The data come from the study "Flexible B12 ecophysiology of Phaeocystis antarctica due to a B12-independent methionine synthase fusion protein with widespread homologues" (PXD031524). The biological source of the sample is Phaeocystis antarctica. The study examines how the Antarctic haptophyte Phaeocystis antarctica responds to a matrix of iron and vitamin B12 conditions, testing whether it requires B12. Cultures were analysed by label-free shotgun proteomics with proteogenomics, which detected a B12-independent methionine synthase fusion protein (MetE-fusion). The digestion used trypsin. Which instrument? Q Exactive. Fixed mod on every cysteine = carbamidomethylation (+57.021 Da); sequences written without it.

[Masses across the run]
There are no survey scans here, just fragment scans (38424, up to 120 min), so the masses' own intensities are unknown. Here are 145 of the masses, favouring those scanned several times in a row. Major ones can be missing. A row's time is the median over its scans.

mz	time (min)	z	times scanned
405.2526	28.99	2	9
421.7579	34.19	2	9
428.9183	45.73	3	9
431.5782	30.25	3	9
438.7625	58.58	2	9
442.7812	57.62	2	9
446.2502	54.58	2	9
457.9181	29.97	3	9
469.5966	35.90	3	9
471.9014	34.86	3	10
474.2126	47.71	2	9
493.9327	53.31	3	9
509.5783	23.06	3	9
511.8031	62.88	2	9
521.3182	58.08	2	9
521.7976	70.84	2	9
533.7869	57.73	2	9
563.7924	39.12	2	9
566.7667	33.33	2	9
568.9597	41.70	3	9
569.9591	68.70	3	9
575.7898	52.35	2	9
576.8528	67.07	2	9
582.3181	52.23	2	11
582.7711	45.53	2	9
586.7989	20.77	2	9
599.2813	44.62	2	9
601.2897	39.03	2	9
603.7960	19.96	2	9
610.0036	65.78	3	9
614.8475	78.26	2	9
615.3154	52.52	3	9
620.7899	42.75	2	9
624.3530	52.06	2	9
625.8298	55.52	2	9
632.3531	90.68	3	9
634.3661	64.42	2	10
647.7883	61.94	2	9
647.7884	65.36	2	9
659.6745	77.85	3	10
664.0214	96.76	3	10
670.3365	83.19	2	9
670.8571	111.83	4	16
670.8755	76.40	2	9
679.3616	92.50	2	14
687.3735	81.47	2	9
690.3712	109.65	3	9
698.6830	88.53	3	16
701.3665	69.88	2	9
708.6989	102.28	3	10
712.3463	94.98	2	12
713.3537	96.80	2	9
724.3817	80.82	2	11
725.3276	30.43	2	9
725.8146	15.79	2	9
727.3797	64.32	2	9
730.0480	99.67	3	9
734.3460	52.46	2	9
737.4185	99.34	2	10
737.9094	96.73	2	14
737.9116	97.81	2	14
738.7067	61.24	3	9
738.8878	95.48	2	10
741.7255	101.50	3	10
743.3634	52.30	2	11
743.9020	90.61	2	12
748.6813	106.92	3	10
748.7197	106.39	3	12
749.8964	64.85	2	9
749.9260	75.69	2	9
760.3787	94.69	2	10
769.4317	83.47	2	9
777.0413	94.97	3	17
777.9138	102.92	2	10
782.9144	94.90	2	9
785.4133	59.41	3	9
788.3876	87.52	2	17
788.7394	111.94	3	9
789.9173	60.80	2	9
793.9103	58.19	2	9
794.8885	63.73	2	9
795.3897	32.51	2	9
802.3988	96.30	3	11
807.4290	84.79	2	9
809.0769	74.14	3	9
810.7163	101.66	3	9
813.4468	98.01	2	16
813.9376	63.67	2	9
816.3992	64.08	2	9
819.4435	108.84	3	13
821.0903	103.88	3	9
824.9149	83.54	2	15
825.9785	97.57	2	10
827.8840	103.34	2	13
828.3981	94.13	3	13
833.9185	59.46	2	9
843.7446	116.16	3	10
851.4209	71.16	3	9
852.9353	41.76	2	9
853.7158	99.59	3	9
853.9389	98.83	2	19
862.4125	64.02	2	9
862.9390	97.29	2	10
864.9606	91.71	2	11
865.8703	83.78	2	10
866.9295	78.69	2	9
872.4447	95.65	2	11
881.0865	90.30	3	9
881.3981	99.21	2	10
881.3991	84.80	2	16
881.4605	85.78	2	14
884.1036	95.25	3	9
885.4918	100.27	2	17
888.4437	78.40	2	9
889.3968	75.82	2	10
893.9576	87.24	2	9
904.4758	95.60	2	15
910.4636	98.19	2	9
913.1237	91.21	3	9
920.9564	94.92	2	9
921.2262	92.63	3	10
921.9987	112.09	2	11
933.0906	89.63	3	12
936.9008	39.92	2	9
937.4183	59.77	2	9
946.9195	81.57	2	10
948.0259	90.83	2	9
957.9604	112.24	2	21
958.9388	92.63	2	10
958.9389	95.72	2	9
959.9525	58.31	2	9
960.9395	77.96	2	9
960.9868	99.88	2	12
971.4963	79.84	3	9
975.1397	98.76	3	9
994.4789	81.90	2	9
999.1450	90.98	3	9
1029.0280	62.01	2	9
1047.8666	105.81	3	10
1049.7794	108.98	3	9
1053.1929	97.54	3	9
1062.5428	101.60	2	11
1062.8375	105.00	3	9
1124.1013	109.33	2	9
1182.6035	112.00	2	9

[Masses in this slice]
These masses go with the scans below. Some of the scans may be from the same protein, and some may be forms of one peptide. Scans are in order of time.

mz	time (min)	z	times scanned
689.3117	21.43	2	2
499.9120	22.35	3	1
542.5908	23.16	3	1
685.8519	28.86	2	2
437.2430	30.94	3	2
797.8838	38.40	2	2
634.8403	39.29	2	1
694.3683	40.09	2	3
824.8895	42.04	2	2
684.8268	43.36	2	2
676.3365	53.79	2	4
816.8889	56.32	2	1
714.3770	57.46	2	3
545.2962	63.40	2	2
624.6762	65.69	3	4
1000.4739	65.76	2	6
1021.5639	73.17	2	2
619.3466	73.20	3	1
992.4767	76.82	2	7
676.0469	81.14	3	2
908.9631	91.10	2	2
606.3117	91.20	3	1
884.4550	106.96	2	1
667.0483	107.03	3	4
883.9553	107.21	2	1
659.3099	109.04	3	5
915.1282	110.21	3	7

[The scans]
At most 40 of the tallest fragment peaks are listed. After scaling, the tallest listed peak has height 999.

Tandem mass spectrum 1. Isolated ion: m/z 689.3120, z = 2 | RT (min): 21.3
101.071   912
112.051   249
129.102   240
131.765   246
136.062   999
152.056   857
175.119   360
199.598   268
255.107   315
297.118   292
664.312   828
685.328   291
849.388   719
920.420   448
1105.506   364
Fragment assignments: y1 at 175.119; y6 at 664.312; y8 at 849.388; y9 at 920.420; y11 at 1105.506; b3-H2O at 255.107; immonium Q at 101.071
Sequence: GSQGQANASGMVDR (confidence 90%)

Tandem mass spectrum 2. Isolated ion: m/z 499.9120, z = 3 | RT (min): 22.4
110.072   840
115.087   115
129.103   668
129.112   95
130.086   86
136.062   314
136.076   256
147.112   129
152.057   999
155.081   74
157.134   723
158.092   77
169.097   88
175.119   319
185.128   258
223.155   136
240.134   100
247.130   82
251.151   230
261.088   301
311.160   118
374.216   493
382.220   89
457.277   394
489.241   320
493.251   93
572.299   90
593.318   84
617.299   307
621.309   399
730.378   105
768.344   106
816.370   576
Fragment assignments: y1 at 175.119; y4 at 374.216; y5 at 489.241; y6 at 617.299; y7 at 730.378; b2 at 251.151; b4 at 493.251; b4^2+ at 247.130; b6 at 621.309; b6^2+ at 311.160; b7 at 768.344; y1-NH3 at 158.092; a2 at 223.155; a6 at 593.318; immonium H at 110.072
Sequence: HLNQAGM(ox)LQDGAAR (confidence 99%)

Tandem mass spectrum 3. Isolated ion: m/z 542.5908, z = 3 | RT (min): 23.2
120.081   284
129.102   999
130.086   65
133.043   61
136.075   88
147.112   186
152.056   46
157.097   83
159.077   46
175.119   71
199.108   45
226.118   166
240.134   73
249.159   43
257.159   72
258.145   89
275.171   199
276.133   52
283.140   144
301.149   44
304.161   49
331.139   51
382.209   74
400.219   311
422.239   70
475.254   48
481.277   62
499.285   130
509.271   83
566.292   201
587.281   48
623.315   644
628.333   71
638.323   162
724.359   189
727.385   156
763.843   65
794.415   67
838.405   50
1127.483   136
Fragment assignments: y1 at 147.112; y2 at 275.171; y3 at 422.239; y4 at 509.271; y5 at 566.292; y6 at 623.315; y7 at 724.359; y8 at 838.405; y10 at 1127.483; y14^2+ at 763.843; b2 at 157.097; b4 at 400.219; b5 at 499.285; b6 at 628.333; y1-NH3 at 130.086; y2-H2O at 257.159; y2-NH3 at 258.145; b4-H2O at 382.209; b5-H2O at 481.277; a2 at 129.102; TG internal at 159.077; FQ internal at 276.133; GDK internal at 301.149; immonium F at 120.081; immonium C(cam) at 133.043
Sequence: VGDKVECNTGGSFQK (confidence 99%)

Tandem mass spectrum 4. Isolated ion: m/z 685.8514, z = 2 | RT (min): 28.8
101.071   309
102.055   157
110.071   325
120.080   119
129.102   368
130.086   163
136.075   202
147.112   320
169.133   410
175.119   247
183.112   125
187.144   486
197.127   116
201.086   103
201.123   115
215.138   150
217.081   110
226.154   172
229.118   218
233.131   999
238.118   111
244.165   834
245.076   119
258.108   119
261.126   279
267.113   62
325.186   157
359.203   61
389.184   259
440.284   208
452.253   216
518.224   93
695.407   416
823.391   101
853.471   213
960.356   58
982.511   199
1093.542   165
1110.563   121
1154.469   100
Fragment assignments: y1 at 147.112; y2 at 244.165; y4 at 440.284; y7 at 695.407; y9 at 853.471; y10 at 982.511; y11 at 1110.563; b2 at 261.126; b3 at 389.184; b4 at 518.224; y1-H2O at 129.102; y1-NH3 at 130.086; y2-H2O at 226.154; y11-NH3 at 1093.542; b2-CH4SO at 197.127; b3-CH4SO at 325.186; a2 at 233.131; QE internal at 258.108; immonium Q at 101.071; immonium E at 102.055
Sequence: M(ox)IQEGTPSAPVPK (confidence 99%)

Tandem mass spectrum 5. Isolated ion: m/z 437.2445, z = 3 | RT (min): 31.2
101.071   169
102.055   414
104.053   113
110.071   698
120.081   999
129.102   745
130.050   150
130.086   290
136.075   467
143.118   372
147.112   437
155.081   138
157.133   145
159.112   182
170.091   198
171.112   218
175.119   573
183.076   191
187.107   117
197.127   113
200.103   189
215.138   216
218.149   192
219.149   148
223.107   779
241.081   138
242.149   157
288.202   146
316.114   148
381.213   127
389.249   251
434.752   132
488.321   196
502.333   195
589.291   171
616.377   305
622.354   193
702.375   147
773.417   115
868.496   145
Fragment assignments: y1 at 175.119; y2 at 288.202; y4 at 502.333; y8 at 868.496; y8^2+ at 434.752; b2 at 200.103; b2-NH3 at 183.076; LGA internal at 242.149; immonium Q at 101.071; immonium E at 102.055; immonium H at 110.071
Sequence: AQELGATHTIIR (confidence 90%)

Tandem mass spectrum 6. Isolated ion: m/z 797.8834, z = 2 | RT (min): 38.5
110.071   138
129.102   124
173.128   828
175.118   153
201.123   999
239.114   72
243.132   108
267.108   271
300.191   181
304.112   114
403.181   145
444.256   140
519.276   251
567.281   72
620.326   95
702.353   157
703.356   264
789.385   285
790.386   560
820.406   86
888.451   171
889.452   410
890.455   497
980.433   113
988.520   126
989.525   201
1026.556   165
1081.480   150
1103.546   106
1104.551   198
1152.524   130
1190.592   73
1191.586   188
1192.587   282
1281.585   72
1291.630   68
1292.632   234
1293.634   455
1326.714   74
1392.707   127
Fragment assignments: y5 at 519.276; y6 at 620.326; y8 at 820.406; y9 at 980.433; y10 at 1081.480; y11 at 1152.524; b2 at 201.123; y1-H2O at 129.102; a2 at 173.128
Sequence: SLLEATCAETPSSTK (confidence 99%)

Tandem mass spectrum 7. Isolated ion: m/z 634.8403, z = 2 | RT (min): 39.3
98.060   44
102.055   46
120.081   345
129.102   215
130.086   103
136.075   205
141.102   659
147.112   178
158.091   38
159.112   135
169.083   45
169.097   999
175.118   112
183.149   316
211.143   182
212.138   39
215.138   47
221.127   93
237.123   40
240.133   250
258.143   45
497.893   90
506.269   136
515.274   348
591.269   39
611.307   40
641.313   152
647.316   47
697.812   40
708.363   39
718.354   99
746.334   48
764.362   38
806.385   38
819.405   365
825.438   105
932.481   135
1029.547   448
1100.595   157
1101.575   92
Fragment assignments: y1 at 147.112; y5 at 647.316; y6 at 718.354; y7 at 819.405; y8 at 932.481; y9 at 1029.547; y9^2+ at 515.274; y10 at 1100.595; b2 at 169.097; b3 at 240.133; y1-H2O at 129.102; y1-NH3 at 130.086; y2-H2O at 258.143; y9-H2O^2+ at 506.269; a2 at 141.102; a3 at 212.138; PL-CO internal at 183.149; PL internal at 211.143; LT internal at 215.138; PLTAEE internal at 641.313; immonium E at 102.055
Sequence: APAPLTAEEIEK (confidence 99%)

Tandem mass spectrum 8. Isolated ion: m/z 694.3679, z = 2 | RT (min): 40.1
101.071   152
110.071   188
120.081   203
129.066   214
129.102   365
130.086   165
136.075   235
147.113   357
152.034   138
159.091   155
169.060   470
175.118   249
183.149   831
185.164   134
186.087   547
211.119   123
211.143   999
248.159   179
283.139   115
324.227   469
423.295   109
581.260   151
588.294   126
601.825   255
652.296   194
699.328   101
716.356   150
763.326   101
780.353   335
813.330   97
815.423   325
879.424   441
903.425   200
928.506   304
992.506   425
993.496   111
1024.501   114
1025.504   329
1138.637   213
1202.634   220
Fragment assignments: y1 at 147.113; y5 at 581.260; y6 at 652.296; y7 at 780.353; y8 at 879.424; y9 at 992.506; y11 at 1202.634; y11^2+ at 601.825; b2 at 186.087; b3 at 283.139; y1-H2O at 129.102; y1-NH3 at 130.086; y6-CH4SO at 588.294; y7-CH4SO at 716.356; y7-NH3 at 763.326; y8-CH4SO at 815.423; y9-CH4SO at 928.506; y11-CH4SO at 1138.637; b2-NH3 at 169.060; PLL internal at 324.227; PLLV internal at 423.295; immonium Q at 101.071
Sequence: GQPLLVQASM(ox)AEK (confidence 99%)

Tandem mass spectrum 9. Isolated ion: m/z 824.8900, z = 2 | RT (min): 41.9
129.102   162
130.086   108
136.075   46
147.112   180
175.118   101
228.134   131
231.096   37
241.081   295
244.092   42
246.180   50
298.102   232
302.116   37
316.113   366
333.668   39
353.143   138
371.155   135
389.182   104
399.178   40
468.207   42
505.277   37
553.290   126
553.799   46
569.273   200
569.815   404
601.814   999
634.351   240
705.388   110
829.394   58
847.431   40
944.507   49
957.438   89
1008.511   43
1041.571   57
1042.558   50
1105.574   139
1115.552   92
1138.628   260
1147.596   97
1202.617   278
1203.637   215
Fragment assignments: y1 at 147.112; y2 at 246.180; y5 at 634.351; y6 at 705.388; y9 at 1008.511; y10 at 1105.574; y10^2+ at 553.290; y11 at 1202.617; y11^2+ at 601.814; b3 at 316.113; y1-H2O at 129.102; y1-NH3 at 130.086; y10-CH4SO at 1041.571; y11-CH4SO at 1138.628; y11-CH4SO^2+ at 569.815; b2-H2O at 241.081; b3-H2O at 298.102; a2 at 231.096; QV internal at 228.134; PGM(ox) internal at 302.116; PYQ internal at 389.182; PPGM(ox)VA internal at 569.273; immonium Y at 136.075
Sequence: EEGMPPGM(ox)VAPYQVK (confidence 99%)

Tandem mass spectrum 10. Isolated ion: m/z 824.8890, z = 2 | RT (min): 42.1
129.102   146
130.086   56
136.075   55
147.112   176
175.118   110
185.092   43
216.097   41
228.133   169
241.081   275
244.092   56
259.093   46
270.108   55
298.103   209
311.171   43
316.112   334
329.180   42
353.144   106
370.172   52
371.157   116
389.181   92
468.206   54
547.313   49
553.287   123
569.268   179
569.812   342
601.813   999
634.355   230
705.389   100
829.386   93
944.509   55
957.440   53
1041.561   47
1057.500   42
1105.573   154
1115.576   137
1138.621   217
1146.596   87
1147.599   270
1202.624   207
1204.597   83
Same precursor as scan 9 and at about the same time. The peaks in common include scan 9's b3, y1, y5, y6, y10, y10^2+, y11 and y11^2+.
Fragment assignments: y1 at 147.112; y5 at 634.355; y6 at 705.389; y10 at 1105.573; y10^2+ at 553.287; y11 at 1202.624; y11^2+ at 601.813; b2 at 259.093; b3 at 316.112; y1-H2O at 129.102; y1-NH3 at 130.086; y11-CH4SO at 1138.621; y11-CH4SO^2+ at 569.812; b2-H2O at 241.081; b3-H2O at 298.103; QV internal at 228.133; PYQ internal at 389.181; immonium Y at 136.075
Sequence: EEGMPPGM(ox)VAPYQVK (confidence 99%)

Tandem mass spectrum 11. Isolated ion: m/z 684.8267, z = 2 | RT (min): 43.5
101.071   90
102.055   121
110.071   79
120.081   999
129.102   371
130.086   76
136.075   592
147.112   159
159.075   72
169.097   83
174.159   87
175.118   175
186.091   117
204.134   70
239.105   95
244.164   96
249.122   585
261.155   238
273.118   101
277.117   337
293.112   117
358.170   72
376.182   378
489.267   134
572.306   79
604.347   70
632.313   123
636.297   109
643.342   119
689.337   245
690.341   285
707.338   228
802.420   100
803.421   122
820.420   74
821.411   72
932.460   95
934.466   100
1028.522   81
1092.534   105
Fragment assignments: y1 at 147.112; y2 at 204.134; y3 at 261.155; y4 at 376.182; y5 at 489.267; y6 at 636.297; y7 at 707.338; y8 at 820.420; y9 at 934.466; y11 at 1092.534; b2 at 277.117; y1-H2O at 129.102; y1-NH3 at 130.086; y4-H2O at 358.170; y6-CH4SO at 572.306; y7-CH4SO at 643.342; a2 at 249.122; TG internal at 159.075; TGN internal at 273.118; immonium E at 102.055; immonium F at 120.081
Sequence: FETGNLAM(ox)IN(deam)GGK (confidence 99%)

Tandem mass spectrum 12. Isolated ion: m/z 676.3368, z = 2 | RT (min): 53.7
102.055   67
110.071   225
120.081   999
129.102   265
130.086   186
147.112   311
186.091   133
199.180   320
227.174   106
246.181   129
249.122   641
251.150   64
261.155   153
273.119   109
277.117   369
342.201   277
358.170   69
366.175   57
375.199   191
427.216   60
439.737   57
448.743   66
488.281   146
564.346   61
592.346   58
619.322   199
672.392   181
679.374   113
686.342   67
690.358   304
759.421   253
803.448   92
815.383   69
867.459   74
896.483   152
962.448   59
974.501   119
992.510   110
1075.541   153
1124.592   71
Compared with scan 11, the neutral mass is about 16.98 Da lighter. Shared peaks include scan 11's b2, y1 and y3. Shifted by that mass: scan 11's y6 to 619.322, y7 to 690.358, y8 to 803.448.
Fragment assignments: y1 at 147.112; y3 at 261.155; y4 at 375.199; y5 at 488.281; y6 at 619.322; y7 at 690.358; y8 at 803.448; y10 at 974.501; b2 at 277.117; y1-H2O at 129.102; y1-NH3 at 130.086; y4-NH3 at 358.170; a2 at 249.122; TGN internal at 273.119; immonium E at 102.055; immonium F at 120.081
Sequence: FETGNLAMINGGK (confidence 99%)

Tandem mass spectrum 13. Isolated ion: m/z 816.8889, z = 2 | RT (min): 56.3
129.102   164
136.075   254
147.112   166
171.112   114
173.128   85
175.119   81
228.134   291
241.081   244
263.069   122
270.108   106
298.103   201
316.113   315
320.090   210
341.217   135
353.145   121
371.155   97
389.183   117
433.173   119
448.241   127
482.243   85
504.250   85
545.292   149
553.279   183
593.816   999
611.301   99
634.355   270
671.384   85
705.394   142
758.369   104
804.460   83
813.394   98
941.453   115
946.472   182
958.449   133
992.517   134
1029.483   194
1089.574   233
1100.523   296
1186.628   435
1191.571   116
Compared with scan 10, the neutral mass is about 16.00 Da lighter. Recurring here: that scan's b3, y1, y5 and y6. Shifted by that mass, divided by the ion's charge: that scan's y10 to 1089.574, y10^2+ to 545.292, y11 to 1186.628, y11^2+ to 593.816.
Fragment assignments: y1 at 147.112; y5 at 634.355; y6 at 705.394; y7 at 804.460; y9 at 992.517; y10 at 1089.574; y10^2+ at 545.292; y11 at 1186.628; y11^2+ at 593.816; b3 at 316.113; y1-H2O at 129.102; b2-H2O at 241.081; b3-H2O at 298.103; VA internal at 171.112; QV internal at 228.134; PYQ internal at 389.183; PPGMV internal at 482.243; PPGMVA internal at 553.279; immonium Y at 136.075
Sequence: EEGMPPGMVAPYQVK (confidence 99%)

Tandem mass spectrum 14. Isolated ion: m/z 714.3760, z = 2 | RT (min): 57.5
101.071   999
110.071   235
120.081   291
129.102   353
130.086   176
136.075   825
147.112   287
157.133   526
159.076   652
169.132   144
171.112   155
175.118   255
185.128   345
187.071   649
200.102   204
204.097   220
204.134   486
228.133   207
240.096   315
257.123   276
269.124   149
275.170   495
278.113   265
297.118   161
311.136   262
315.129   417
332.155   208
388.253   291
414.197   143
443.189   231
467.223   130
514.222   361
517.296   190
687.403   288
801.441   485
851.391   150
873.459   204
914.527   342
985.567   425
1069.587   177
Fragment assignments: y1 at 147.112; y2 at 204.134; y3 at 275.170; y4 at 388.253; y5 at 517.296; y7 at 687.403; y8 at 801.441; y9 at 914.527; y10 at 985.567; b2 at 187.071; b3 at 315.129; b4 at 443.189; b5 at 514.222; y1-H2O at 129.102; y1-NH3 at 130.086; b3-H2O at 297.118; a2 at 159.076; AI-CO internal at 157.133; GL internal at 171.112; AI internal at 185.128; AQ internal at 200.102; IN internal at 228.133; QQ internal at 257.123; NGLE internal at 414.197; immonium Q at 101.071
Sequence: DAQQAINGLELAGK (confidence 99%)

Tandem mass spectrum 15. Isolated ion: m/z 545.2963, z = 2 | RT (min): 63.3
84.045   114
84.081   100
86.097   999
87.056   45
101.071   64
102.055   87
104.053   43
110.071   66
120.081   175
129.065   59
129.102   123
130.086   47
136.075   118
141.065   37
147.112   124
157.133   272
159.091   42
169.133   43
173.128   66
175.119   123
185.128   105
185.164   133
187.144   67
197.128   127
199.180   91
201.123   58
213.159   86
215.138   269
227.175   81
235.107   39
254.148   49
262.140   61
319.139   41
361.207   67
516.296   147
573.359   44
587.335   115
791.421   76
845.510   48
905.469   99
Fragment assignments: y1 at 175.119; y4 at 516.296; y5 at 587.335; y7 at 791.421; y8 at 905.469; b2 at 185.128; a2 at 157.133; NGF internal at 319.139; immonium L/I at 86.097; immonium N at 87.056; immonium M at 104.053; immonium F at 120.081
Sequence: ALNGFAPIMR (confidence 99%)

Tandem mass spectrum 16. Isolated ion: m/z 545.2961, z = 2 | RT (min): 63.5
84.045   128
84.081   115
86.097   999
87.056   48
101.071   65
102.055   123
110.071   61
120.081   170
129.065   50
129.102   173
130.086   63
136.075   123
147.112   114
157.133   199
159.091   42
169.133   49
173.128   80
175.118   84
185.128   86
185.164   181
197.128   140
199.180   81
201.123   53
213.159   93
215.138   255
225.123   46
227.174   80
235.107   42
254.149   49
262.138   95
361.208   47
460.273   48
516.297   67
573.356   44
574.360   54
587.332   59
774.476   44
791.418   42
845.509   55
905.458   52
The same precursor as scan 15 and at about the same time. Shared peaks include scan 15's b2, y1, y4, y5, y7 and y8.
Fragment assignments: y1 at 175.118; y4 at 516.297; y5 at 587.332; y7 at 791.418; y8 at 905.458; b2 at 185.128; a2 at 157.133; immonium L/I at 86.097; immonium N at 87.056; immonium F at 120.081
Sequence: ALNGFAPIMR (confidence 99%)

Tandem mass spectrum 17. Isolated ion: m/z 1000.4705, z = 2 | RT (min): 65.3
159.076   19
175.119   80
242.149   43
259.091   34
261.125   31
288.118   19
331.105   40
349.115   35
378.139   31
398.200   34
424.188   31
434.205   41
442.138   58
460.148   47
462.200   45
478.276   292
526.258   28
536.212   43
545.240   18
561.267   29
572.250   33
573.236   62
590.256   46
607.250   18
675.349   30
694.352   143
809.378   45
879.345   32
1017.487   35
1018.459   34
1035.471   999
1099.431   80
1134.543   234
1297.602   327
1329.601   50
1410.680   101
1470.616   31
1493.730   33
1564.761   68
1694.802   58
Fragment assignments: y1 at 175.119; y4 at 478.276; y6 at 694.352; y7 at 809.378; y9 at 1035.471; y10 at 1134.543; y11 at 1297.602; y12 at 1410.680; b2 at 242.149; b6 at 590.256; y13-CH4SO at 1493.730; y16-CH4SO at 1694.802; b6-CH4SO at 526.258; b6-H2O at 572.250; b6-NH3 at 573.236; M(ox)I internal at 261.125; GGSM(ox) internal at 349.115; M(ox)IY internal at 424.188
Sequence: LQGGSM(ox)IYVPEDTDGFVR (confidence 99%)
Looks chimeric with: SAEEIEELGYDDIGGCDK [z=2] - b2 at 159.076; b3 at 288.118; y5 at 536.212; y8 at 879.345; y10 at 1099.431

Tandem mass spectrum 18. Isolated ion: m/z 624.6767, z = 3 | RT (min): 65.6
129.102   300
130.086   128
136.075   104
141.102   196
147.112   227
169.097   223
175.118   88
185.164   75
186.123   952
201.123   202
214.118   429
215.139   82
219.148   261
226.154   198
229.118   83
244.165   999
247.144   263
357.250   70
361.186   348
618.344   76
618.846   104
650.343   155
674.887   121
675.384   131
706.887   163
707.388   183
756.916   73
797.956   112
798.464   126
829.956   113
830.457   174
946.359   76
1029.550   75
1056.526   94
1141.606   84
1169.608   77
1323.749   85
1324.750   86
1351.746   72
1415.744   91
Fragment assignments: y1 at 147.112; y2 at 244.165; y3 at 357.250; y12^2+ at 650.343; y13^2+ at 706.887; y15^2+ at 829.956; b2 at 214.118; b3 at 361.186; y1-H2O at 129.102; y1-NH3 at 130.086; y2-H2O at 226.154; y12-CH4SO^2+ at 618.344; y13-CH4SO^2+ at 674.887; y15-CH4SO^2+ at 797.956; a2 at 186.123; SL internal at 201.123; VF-CO internal at 219.148; VF internal at 247.144; y12-CH4SO^2+ iso1 at 618.846; y13-CH4SO^2+ iso1 at 675.384; y13^2+ iso1 at 707.388; y15-CH4SO^2+ iso1 at 798.464; y15^2+ iso1 at 830.457
Sequence: NVFVIGQGNRPM(ox)VSLPK (confidence 85%); NVFVIGQGNRP(ox)MVSLPK (confidence 5%)
The peaks do not settle the modification site.

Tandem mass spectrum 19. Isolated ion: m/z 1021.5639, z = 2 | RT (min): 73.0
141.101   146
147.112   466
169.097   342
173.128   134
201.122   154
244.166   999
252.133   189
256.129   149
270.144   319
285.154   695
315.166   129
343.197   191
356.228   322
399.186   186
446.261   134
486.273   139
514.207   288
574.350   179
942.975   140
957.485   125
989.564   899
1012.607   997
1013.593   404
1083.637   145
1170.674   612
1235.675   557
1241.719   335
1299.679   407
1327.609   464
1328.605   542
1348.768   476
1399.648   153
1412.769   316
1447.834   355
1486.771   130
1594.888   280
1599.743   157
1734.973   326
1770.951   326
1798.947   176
Fragment assignments: y1 at 147.112; y2 at 244.166; y12 at 1299.679; y13 at 1412.769; b3 at 285.154; b17 at 1798.947; y12-CH4SO at 1235.675; y13-CH4SO at 1348.768; y14-CH4SO at 1447.834; a17 at 1770.951; precursor-CH4SO^2+ at 989.564
Sequence: LGNVFVIGQGNRPM(ox)VSLPK (confidence 90%)

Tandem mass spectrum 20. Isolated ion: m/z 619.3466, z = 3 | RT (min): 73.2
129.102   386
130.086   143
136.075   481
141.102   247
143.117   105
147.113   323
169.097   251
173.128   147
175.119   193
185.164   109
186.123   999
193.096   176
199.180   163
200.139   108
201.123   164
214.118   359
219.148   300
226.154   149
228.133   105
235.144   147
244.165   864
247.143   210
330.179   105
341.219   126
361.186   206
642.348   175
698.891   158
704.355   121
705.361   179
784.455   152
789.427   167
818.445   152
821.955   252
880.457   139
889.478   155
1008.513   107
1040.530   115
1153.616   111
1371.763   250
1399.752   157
Relative to scan 18, the neutral mass is about 15.99 Da lighter. The peaks in common include that scan's b2, b3, y1 and y2. Shifted by that mass, divided by the ion's charge: that scan's y12^2+ to 642.348, y13^2+ to 698.891, y15^2+ to 821.955.
Fragment assignments: y1 at 147.113; y2 at 244.165; y12^2+ at 642.348; y13^2+ at 698.891; y15^2+ at 821.955; b2 at 214.118; b3 at 361.186; y1-H2O at 129.102; y1-NH3 at 130.086; y2-H2O at 226.154; a2 at 186.123
Sequence: NVFVIGQGNRPMVSLPK (confidence 90%)

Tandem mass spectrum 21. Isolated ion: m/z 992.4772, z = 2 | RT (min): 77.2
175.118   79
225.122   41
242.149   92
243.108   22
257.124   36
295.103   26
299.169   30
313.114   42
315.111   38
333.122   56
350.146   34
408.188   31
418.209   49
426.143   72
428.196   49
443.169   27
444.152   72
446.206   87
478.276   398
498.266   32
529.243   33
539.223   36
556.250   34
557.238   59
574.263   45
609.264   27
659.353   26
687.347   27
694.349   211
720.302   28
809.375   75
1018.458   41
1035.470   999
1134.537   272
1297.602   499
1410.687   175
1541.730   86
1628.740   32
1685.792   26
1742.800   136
Relative to scan 17, the neutral mass is about 15.99 Da lighter. The peaks in common include that scan's y1, y4, y6, y7, y9, y10, y11 and y12. Shifted by that mass: scan 17's b6 to 574.263.
Fragment assignments: y1 at 175.118; y4 at 478.276; y6 at 694.349; y7 at 809.375; y9 at 1035.470; y10 at 1134.537; y11 at 1297.602; y12 at 1410.687; y13 at 1541.730; y15 at 1685.792; y16 at 1742.800; b2 at 242.149; b3 at 299.169; b6 at 574.263; b7 at 687.347; b2-NH3 at 225.122; b6-H2O at 556.250; b6-NH3 at 557.238; a7 at 659.353; QGG internal at 243.108; GGSM internal at 333.122
Sequence: LQGGSMIYVPEDTDGFVR (confidence 99%)

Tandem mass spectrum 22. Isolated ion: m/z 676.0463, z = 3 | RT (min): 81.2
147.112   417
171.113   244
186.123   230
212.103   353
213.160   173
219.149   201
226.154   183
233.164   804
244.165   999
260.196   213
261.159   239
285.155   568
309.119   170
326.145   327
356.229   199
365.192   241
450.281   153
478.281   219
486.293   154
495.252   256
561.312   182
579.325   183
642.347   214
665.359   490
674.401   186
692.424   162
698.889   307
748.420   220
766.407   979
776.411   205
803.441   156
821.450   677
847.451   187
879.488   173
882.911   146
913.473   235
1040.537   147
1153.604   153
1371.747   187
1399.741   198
Against scan 19, this peptide measures about 16.00 Da lighter. The peaks in common include scan 19's b3, y1 and y2.
Fragment assignments: y1 at 147.112; y2 at 244.165; y12^2+ at 642.347; y13^2+ at 698.889; y14^2+ at 748.420; b2 at 171.113; b3 at 285.155; y2-H2O at 226.154
Sequence: LGNVFVIGQGNRPMVSLPK (confidence 90%)

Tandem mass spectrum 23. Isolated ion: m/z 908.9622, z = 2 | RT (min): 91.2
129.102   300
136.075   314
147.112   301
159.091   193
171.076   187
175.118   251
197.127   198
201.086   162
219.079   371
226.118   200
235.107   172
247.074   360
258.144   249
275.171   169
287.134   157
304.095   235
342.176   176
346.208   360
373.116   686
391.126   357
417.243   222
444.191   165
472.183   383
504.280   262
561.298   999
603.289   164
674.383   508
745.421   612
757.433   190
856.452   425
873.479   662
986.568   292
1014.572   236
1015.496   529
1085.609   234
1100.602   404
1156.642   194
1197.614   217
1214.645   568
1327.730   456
Fragment assignments: y1 at 147.112; y2 at 275.171; y3 at 346.208; y4 at 417.243; y5 at 504.280; y6 at 561.298; y7 at 674.383; y8 at 745.421; y9 at 873.479; y10 at 986.568; y11 at 1100.602; y12 at 1214.645; y13 at 1327.730; b2 at 247.074; b3 at 304.095; b4 at 391.126; y1-H2O at 129.102; y2-NH3 at 258.144; y9-NH3 at 856.452; y12-NH3 at 1197.614; b4-H2O at 373.116; b5-H2O at 472.183; a2 at 219.079; GSAA internal at 287.134; LNN internal at 342.176
Sequence: DMGSVLNNIQALGSAAQK (confidence 99%)

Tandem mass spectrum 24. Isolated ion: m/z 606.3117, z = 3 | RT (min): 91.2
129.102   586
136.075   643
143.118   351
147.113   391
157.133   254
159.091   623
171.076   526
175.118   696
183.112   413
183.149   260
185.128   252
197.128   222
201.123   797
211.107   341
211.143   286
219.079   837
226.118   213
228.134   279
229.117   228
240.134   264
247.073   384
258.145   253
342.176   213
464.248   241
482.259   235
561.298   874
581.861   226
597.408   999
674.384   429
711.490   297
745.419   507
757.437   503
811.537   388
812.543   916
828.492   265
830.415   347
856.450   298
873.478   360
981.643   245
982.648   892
Same neutral mass as scan 23, in a different charge state and at about the same time. Recurring here: that scan's b2, y1, y6, y7, y8 and y9.
Fragment assignments: y1 at 147.113; y6 at 561.298; y7 at 674.384; y8 at 745.419; y9 at 873.478; b2 at 247.073; y1-H2O at 129.102; y2-NH3 at 258.145; y9-NH3 at 856.450; a2 at 219.079; LNN internal at 342.176
Sequence: DMGSVLNNIQALGSAAQK (confidence 90%)

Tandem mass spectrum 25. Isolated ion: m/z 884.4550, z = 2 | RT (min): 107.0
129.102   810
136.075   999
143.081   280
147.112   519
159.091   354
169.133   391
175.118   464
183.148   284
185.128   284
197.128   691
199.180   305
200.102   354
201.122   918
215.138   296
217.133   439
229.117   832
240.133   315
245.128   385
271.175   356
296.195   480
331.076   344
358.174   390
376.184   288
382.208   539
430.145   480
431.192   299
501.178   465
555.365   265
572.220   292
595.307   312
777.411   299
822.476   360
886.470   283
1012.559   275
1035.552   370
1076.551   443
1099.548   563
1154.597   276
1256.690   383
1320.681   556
Fragment assignments: y1 at 147.112; y7 at 777.411; y10 at 1076.551; y12 at 1320.681; b2 at 229.117; b3 at 376.184; y1-H2O at 129.102; y10-CH4SO at 1012.559; b3-H2O at 358.174; a2 at 201.122; PFGE internal at 431.192
Sequence: EVFAPFGELAEVALM(ox)K via the M+1 peak (confidence 90%)

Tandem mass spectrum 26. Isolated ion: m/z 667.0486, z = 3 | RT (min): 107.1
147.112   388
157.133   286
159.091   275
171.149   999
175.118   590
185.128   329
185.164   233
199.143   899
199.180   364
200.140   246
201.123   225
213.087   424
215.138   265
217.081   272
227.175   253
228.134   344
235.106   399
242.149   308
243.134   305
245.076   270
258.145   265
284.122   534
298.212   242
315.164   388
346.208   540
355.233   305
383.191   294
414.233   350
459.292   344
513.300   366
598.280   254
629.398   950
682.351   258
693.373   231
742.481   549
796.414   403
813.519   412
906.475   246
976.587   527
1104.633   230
Fragment assignments: y1 at 147.112; y3 at 346.208; y4 at 459.292; y6 at 629.398; y7 at 742.481; y8 at 813.519; y9 at 976.587; y10 at 1104.633; b2 at 199.143; b3 at 298.212; b6 at 513.300; b9 at 796.414; y2-NH3 at 258.145; a2 at 171.149; AL-CO internal at 157.133; AL internal at 185.128; LI-CO internal at 199.180; VQ-CO internal at 200.140; PD internal at 213.087; LI internal at 227.175; VQ internal at 228.134; YA internal at 235.106; ALG internal at 242.149; APD internal at 284.122; VSGA internal at 315.164; ALGL internal at 355.233; PDAV internal at 383.191
Sequence: VVVSGAPDAVQYALGLIAQK (confidence 90%)

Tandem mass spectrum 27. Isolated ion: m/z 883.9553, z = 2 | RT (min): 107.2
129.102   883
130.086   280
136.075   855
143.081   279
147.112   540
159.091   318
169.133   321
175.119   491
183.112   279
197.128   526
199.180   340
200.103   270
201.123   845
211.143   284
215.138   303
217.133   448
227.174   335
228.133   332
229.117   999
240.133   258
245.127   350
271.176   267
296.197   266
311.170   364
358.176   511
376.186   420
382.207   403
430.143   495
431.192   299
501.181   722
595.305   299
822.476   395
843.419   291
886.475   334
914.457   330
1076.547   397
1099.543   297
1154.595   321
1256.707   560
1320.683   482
Fragment assignments: y1 at 147.112; y12 at 1320.683; b2 at 229.117; b3 at 376.186; y1-H2O at 129.102; y1-NH3 at 130.086; b3-H2O at 358.176; a2 at 201.123; PFGE internal at 431.192
Sequence: EVFAPFGELAEVALM(ox)K (confidence 90%)

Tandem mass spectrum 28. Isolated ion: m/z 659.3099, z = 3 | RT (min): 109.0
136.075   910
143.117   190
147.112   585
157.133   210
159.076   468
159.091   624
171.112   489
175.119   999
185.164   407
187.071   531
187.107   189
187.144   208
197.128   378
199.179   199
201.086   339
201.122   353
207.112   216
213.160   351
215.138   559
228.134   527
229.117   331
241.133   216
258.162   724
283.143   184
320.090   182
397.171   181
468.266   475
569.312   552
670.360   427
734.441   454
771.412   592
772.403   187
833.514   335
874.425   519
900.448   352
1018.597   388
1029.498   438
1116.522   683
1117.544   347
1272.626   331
Fragment assignments: -
Sequence: unassigned

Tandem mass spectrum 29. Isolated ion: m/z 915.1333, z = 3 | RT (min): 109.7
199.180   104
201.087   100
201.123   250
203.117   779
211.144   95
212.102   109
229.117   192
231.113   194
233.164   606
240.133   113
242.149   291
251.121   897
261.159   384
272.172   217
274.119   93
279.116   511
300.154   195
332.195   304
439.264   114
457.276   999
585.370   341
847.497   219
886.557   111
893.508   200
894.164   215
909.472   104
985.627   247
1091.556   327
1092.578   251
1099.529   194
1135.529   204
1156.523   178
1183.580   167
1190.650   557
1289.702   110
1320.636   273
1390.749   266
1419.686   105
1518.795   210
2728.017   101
Fragment assignments: -
Sequence: unassigned

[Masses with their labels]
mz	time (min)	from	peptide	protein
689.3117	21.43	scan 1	GSQGQANASGMVDR	Calponin-homology (CH) domain-containing protein (A0A7S0EBS0)
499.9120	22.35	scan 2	HLNQAGM(ox)LQDGAAR	Protein kinase domain-containing protein (A0A7S0EGK7)
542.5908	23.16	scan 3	VGDKVECNTGGSFQK	CobW C-terminal domain-containing protein (A0A7S0NEY4)
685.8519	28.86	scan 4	M(ox)IQEGTPSAPVPK	Protein kinase domain-containing protein (A0A7S0EGK7)
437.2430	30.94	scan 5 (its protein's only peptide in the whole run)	AQELGATHTIIR	Uncharacterized protein (A0A7S0HQ47) (rests on one peptide)
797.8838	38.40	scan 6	SLLEATCAETPSSTK	W2 domain-containing protein (A0A7S0EN83)
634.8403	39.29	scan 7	APAPLTAEEIEK	W2 domain-containing protein (A0A7S0EN83)
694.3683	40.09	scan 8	GQPLLVQASM(ox)AEK	RRM domain-containing protein (A0A7S0HYH2)
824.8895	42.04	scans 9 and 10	EEGMPPGM(ox)VAPYQVK	CobW C-terminal domain-containing protein (A0A7S0NEY4)
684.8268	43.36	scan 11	FETGNLAM(ox)IN(deam)GGK	40S ribosomal protein S4 (A0A7S0F2Y9)
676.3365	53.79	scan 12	FETGNLAMINGGK	40S ribosomal protein S4 (A0A7S0F2Y9)
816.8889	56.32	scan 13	EEGMPPGMVAPYQVK	CobW C-terminal domain-containing protein (A0A7S0NEY4)
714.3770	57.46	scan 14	DAQQAINGLELAGK	RRM domain-containing protein (A0A7S0HYH2)
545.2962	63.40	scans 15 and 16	ALNGFAPIMR	CobW C-terminal domain-containing protein (A0A7S0NEY4)
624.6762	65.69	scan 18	NVFVIGQGNRPM(ox)VSLPK (site uncertain)	40S ribosomal protein S4 (A0A7S0F2Y9)
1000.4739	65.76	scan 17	LQGGSM(ox)IYVPEDTDGFVR	CobW C-terminal domain-containing protein (A0A7S0NEY4)
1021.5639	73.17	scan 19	LGNVFVIGQGNRPM(ox)VSLPK	40S ribosomal protein S4 (A0A7S0F2Y9)
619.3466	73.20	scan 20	NVFVIGQGNRPMVSLPK	40S ribosomal protein S4 (A0A7S0F2Y9)
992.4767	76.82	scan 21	LQGGSMIYVPEDTDGFVR	CobW C-terminal domain-containing protein (A0A7S0NEY4)
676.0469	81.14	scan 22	LGNVFVIGQGNRPMVSLPK	40S ribosomal protein S4 (A0A7S0F2Y9)
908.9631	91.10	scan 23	DMGSVLNNIQALGSAAQK	Calponin-homology (CH) domain-containing protein (A0A7S0EBS0)
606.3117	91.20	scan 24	DMGSVLNNIQALGSAAQK	Calponin-homology (CH) domain-containing protein (A0A7S0EBS0)
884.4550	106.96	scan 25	EVFAPFGELAEVALM(ox)K via the M+1 peak	RRM domain-containing protein (A0A7S0HYH2)
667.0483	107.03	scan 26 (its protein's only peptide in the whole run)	VVVSGAPDAVQYALGLIAQK	K Homology domain-containing protein (A0A7S0EB33) (rests on one peptide)
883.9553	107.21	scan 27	EVFAPFGELAEVALM(ox)K	RRM domain-containing protein (A0A7S0HYH2)
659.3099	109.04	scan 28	no label	-
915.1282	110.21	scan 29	no label	-

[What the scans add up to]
- Scans 1, 23 and 24: 2 peptides of Calponin-homology (CH) domain-containing protein (PANT1444_LOCUS6584, A0A7S0EBS0). These scans cover residues 161-178 and 486-499 of its 533 residues.
- Scans 2 and 4: 2 peptides of Protein kinase domain-containing protein (PANT1444_LOCUS8354, A0A7S0EGK7). These scans cover residues 154-167 and 284-296 of its 448 residues.
- Scans 3, 9, 10, 13, 15, 16, 17 and 21: 4 peptides of CobW C-terminal domain-containing protein (PANT1444_LOCUS19898, A0A7S0NEY4). These scans cover residues 48-57, 210-224 and 234-266 of its 268 residues.
- Scans 6 and 7: 2 peptides of W2 domain-containing protein (PANT1444_LOCUS10982, A0A7S0EN83). These scans cover residues 20-31 and 300-314 of its 421 residues.
- Scans 8, 14, 25 and 27: 3 peptides of RRM domain-containing protein (PANT1444_LOCUS18097, A0A7S0HYH2). These scans cover residues 148-160, 204-219 and 242-255 of its 405 residues.
- Scans 11, 12, 18, 19, 20 and 22: 3 peptides of 40S ribosomal protein S4 (PANT1444_LOCUS15742, A0A7S0F2Y9). These scans cover residues 185-197 and 232-250 of its 269 residues.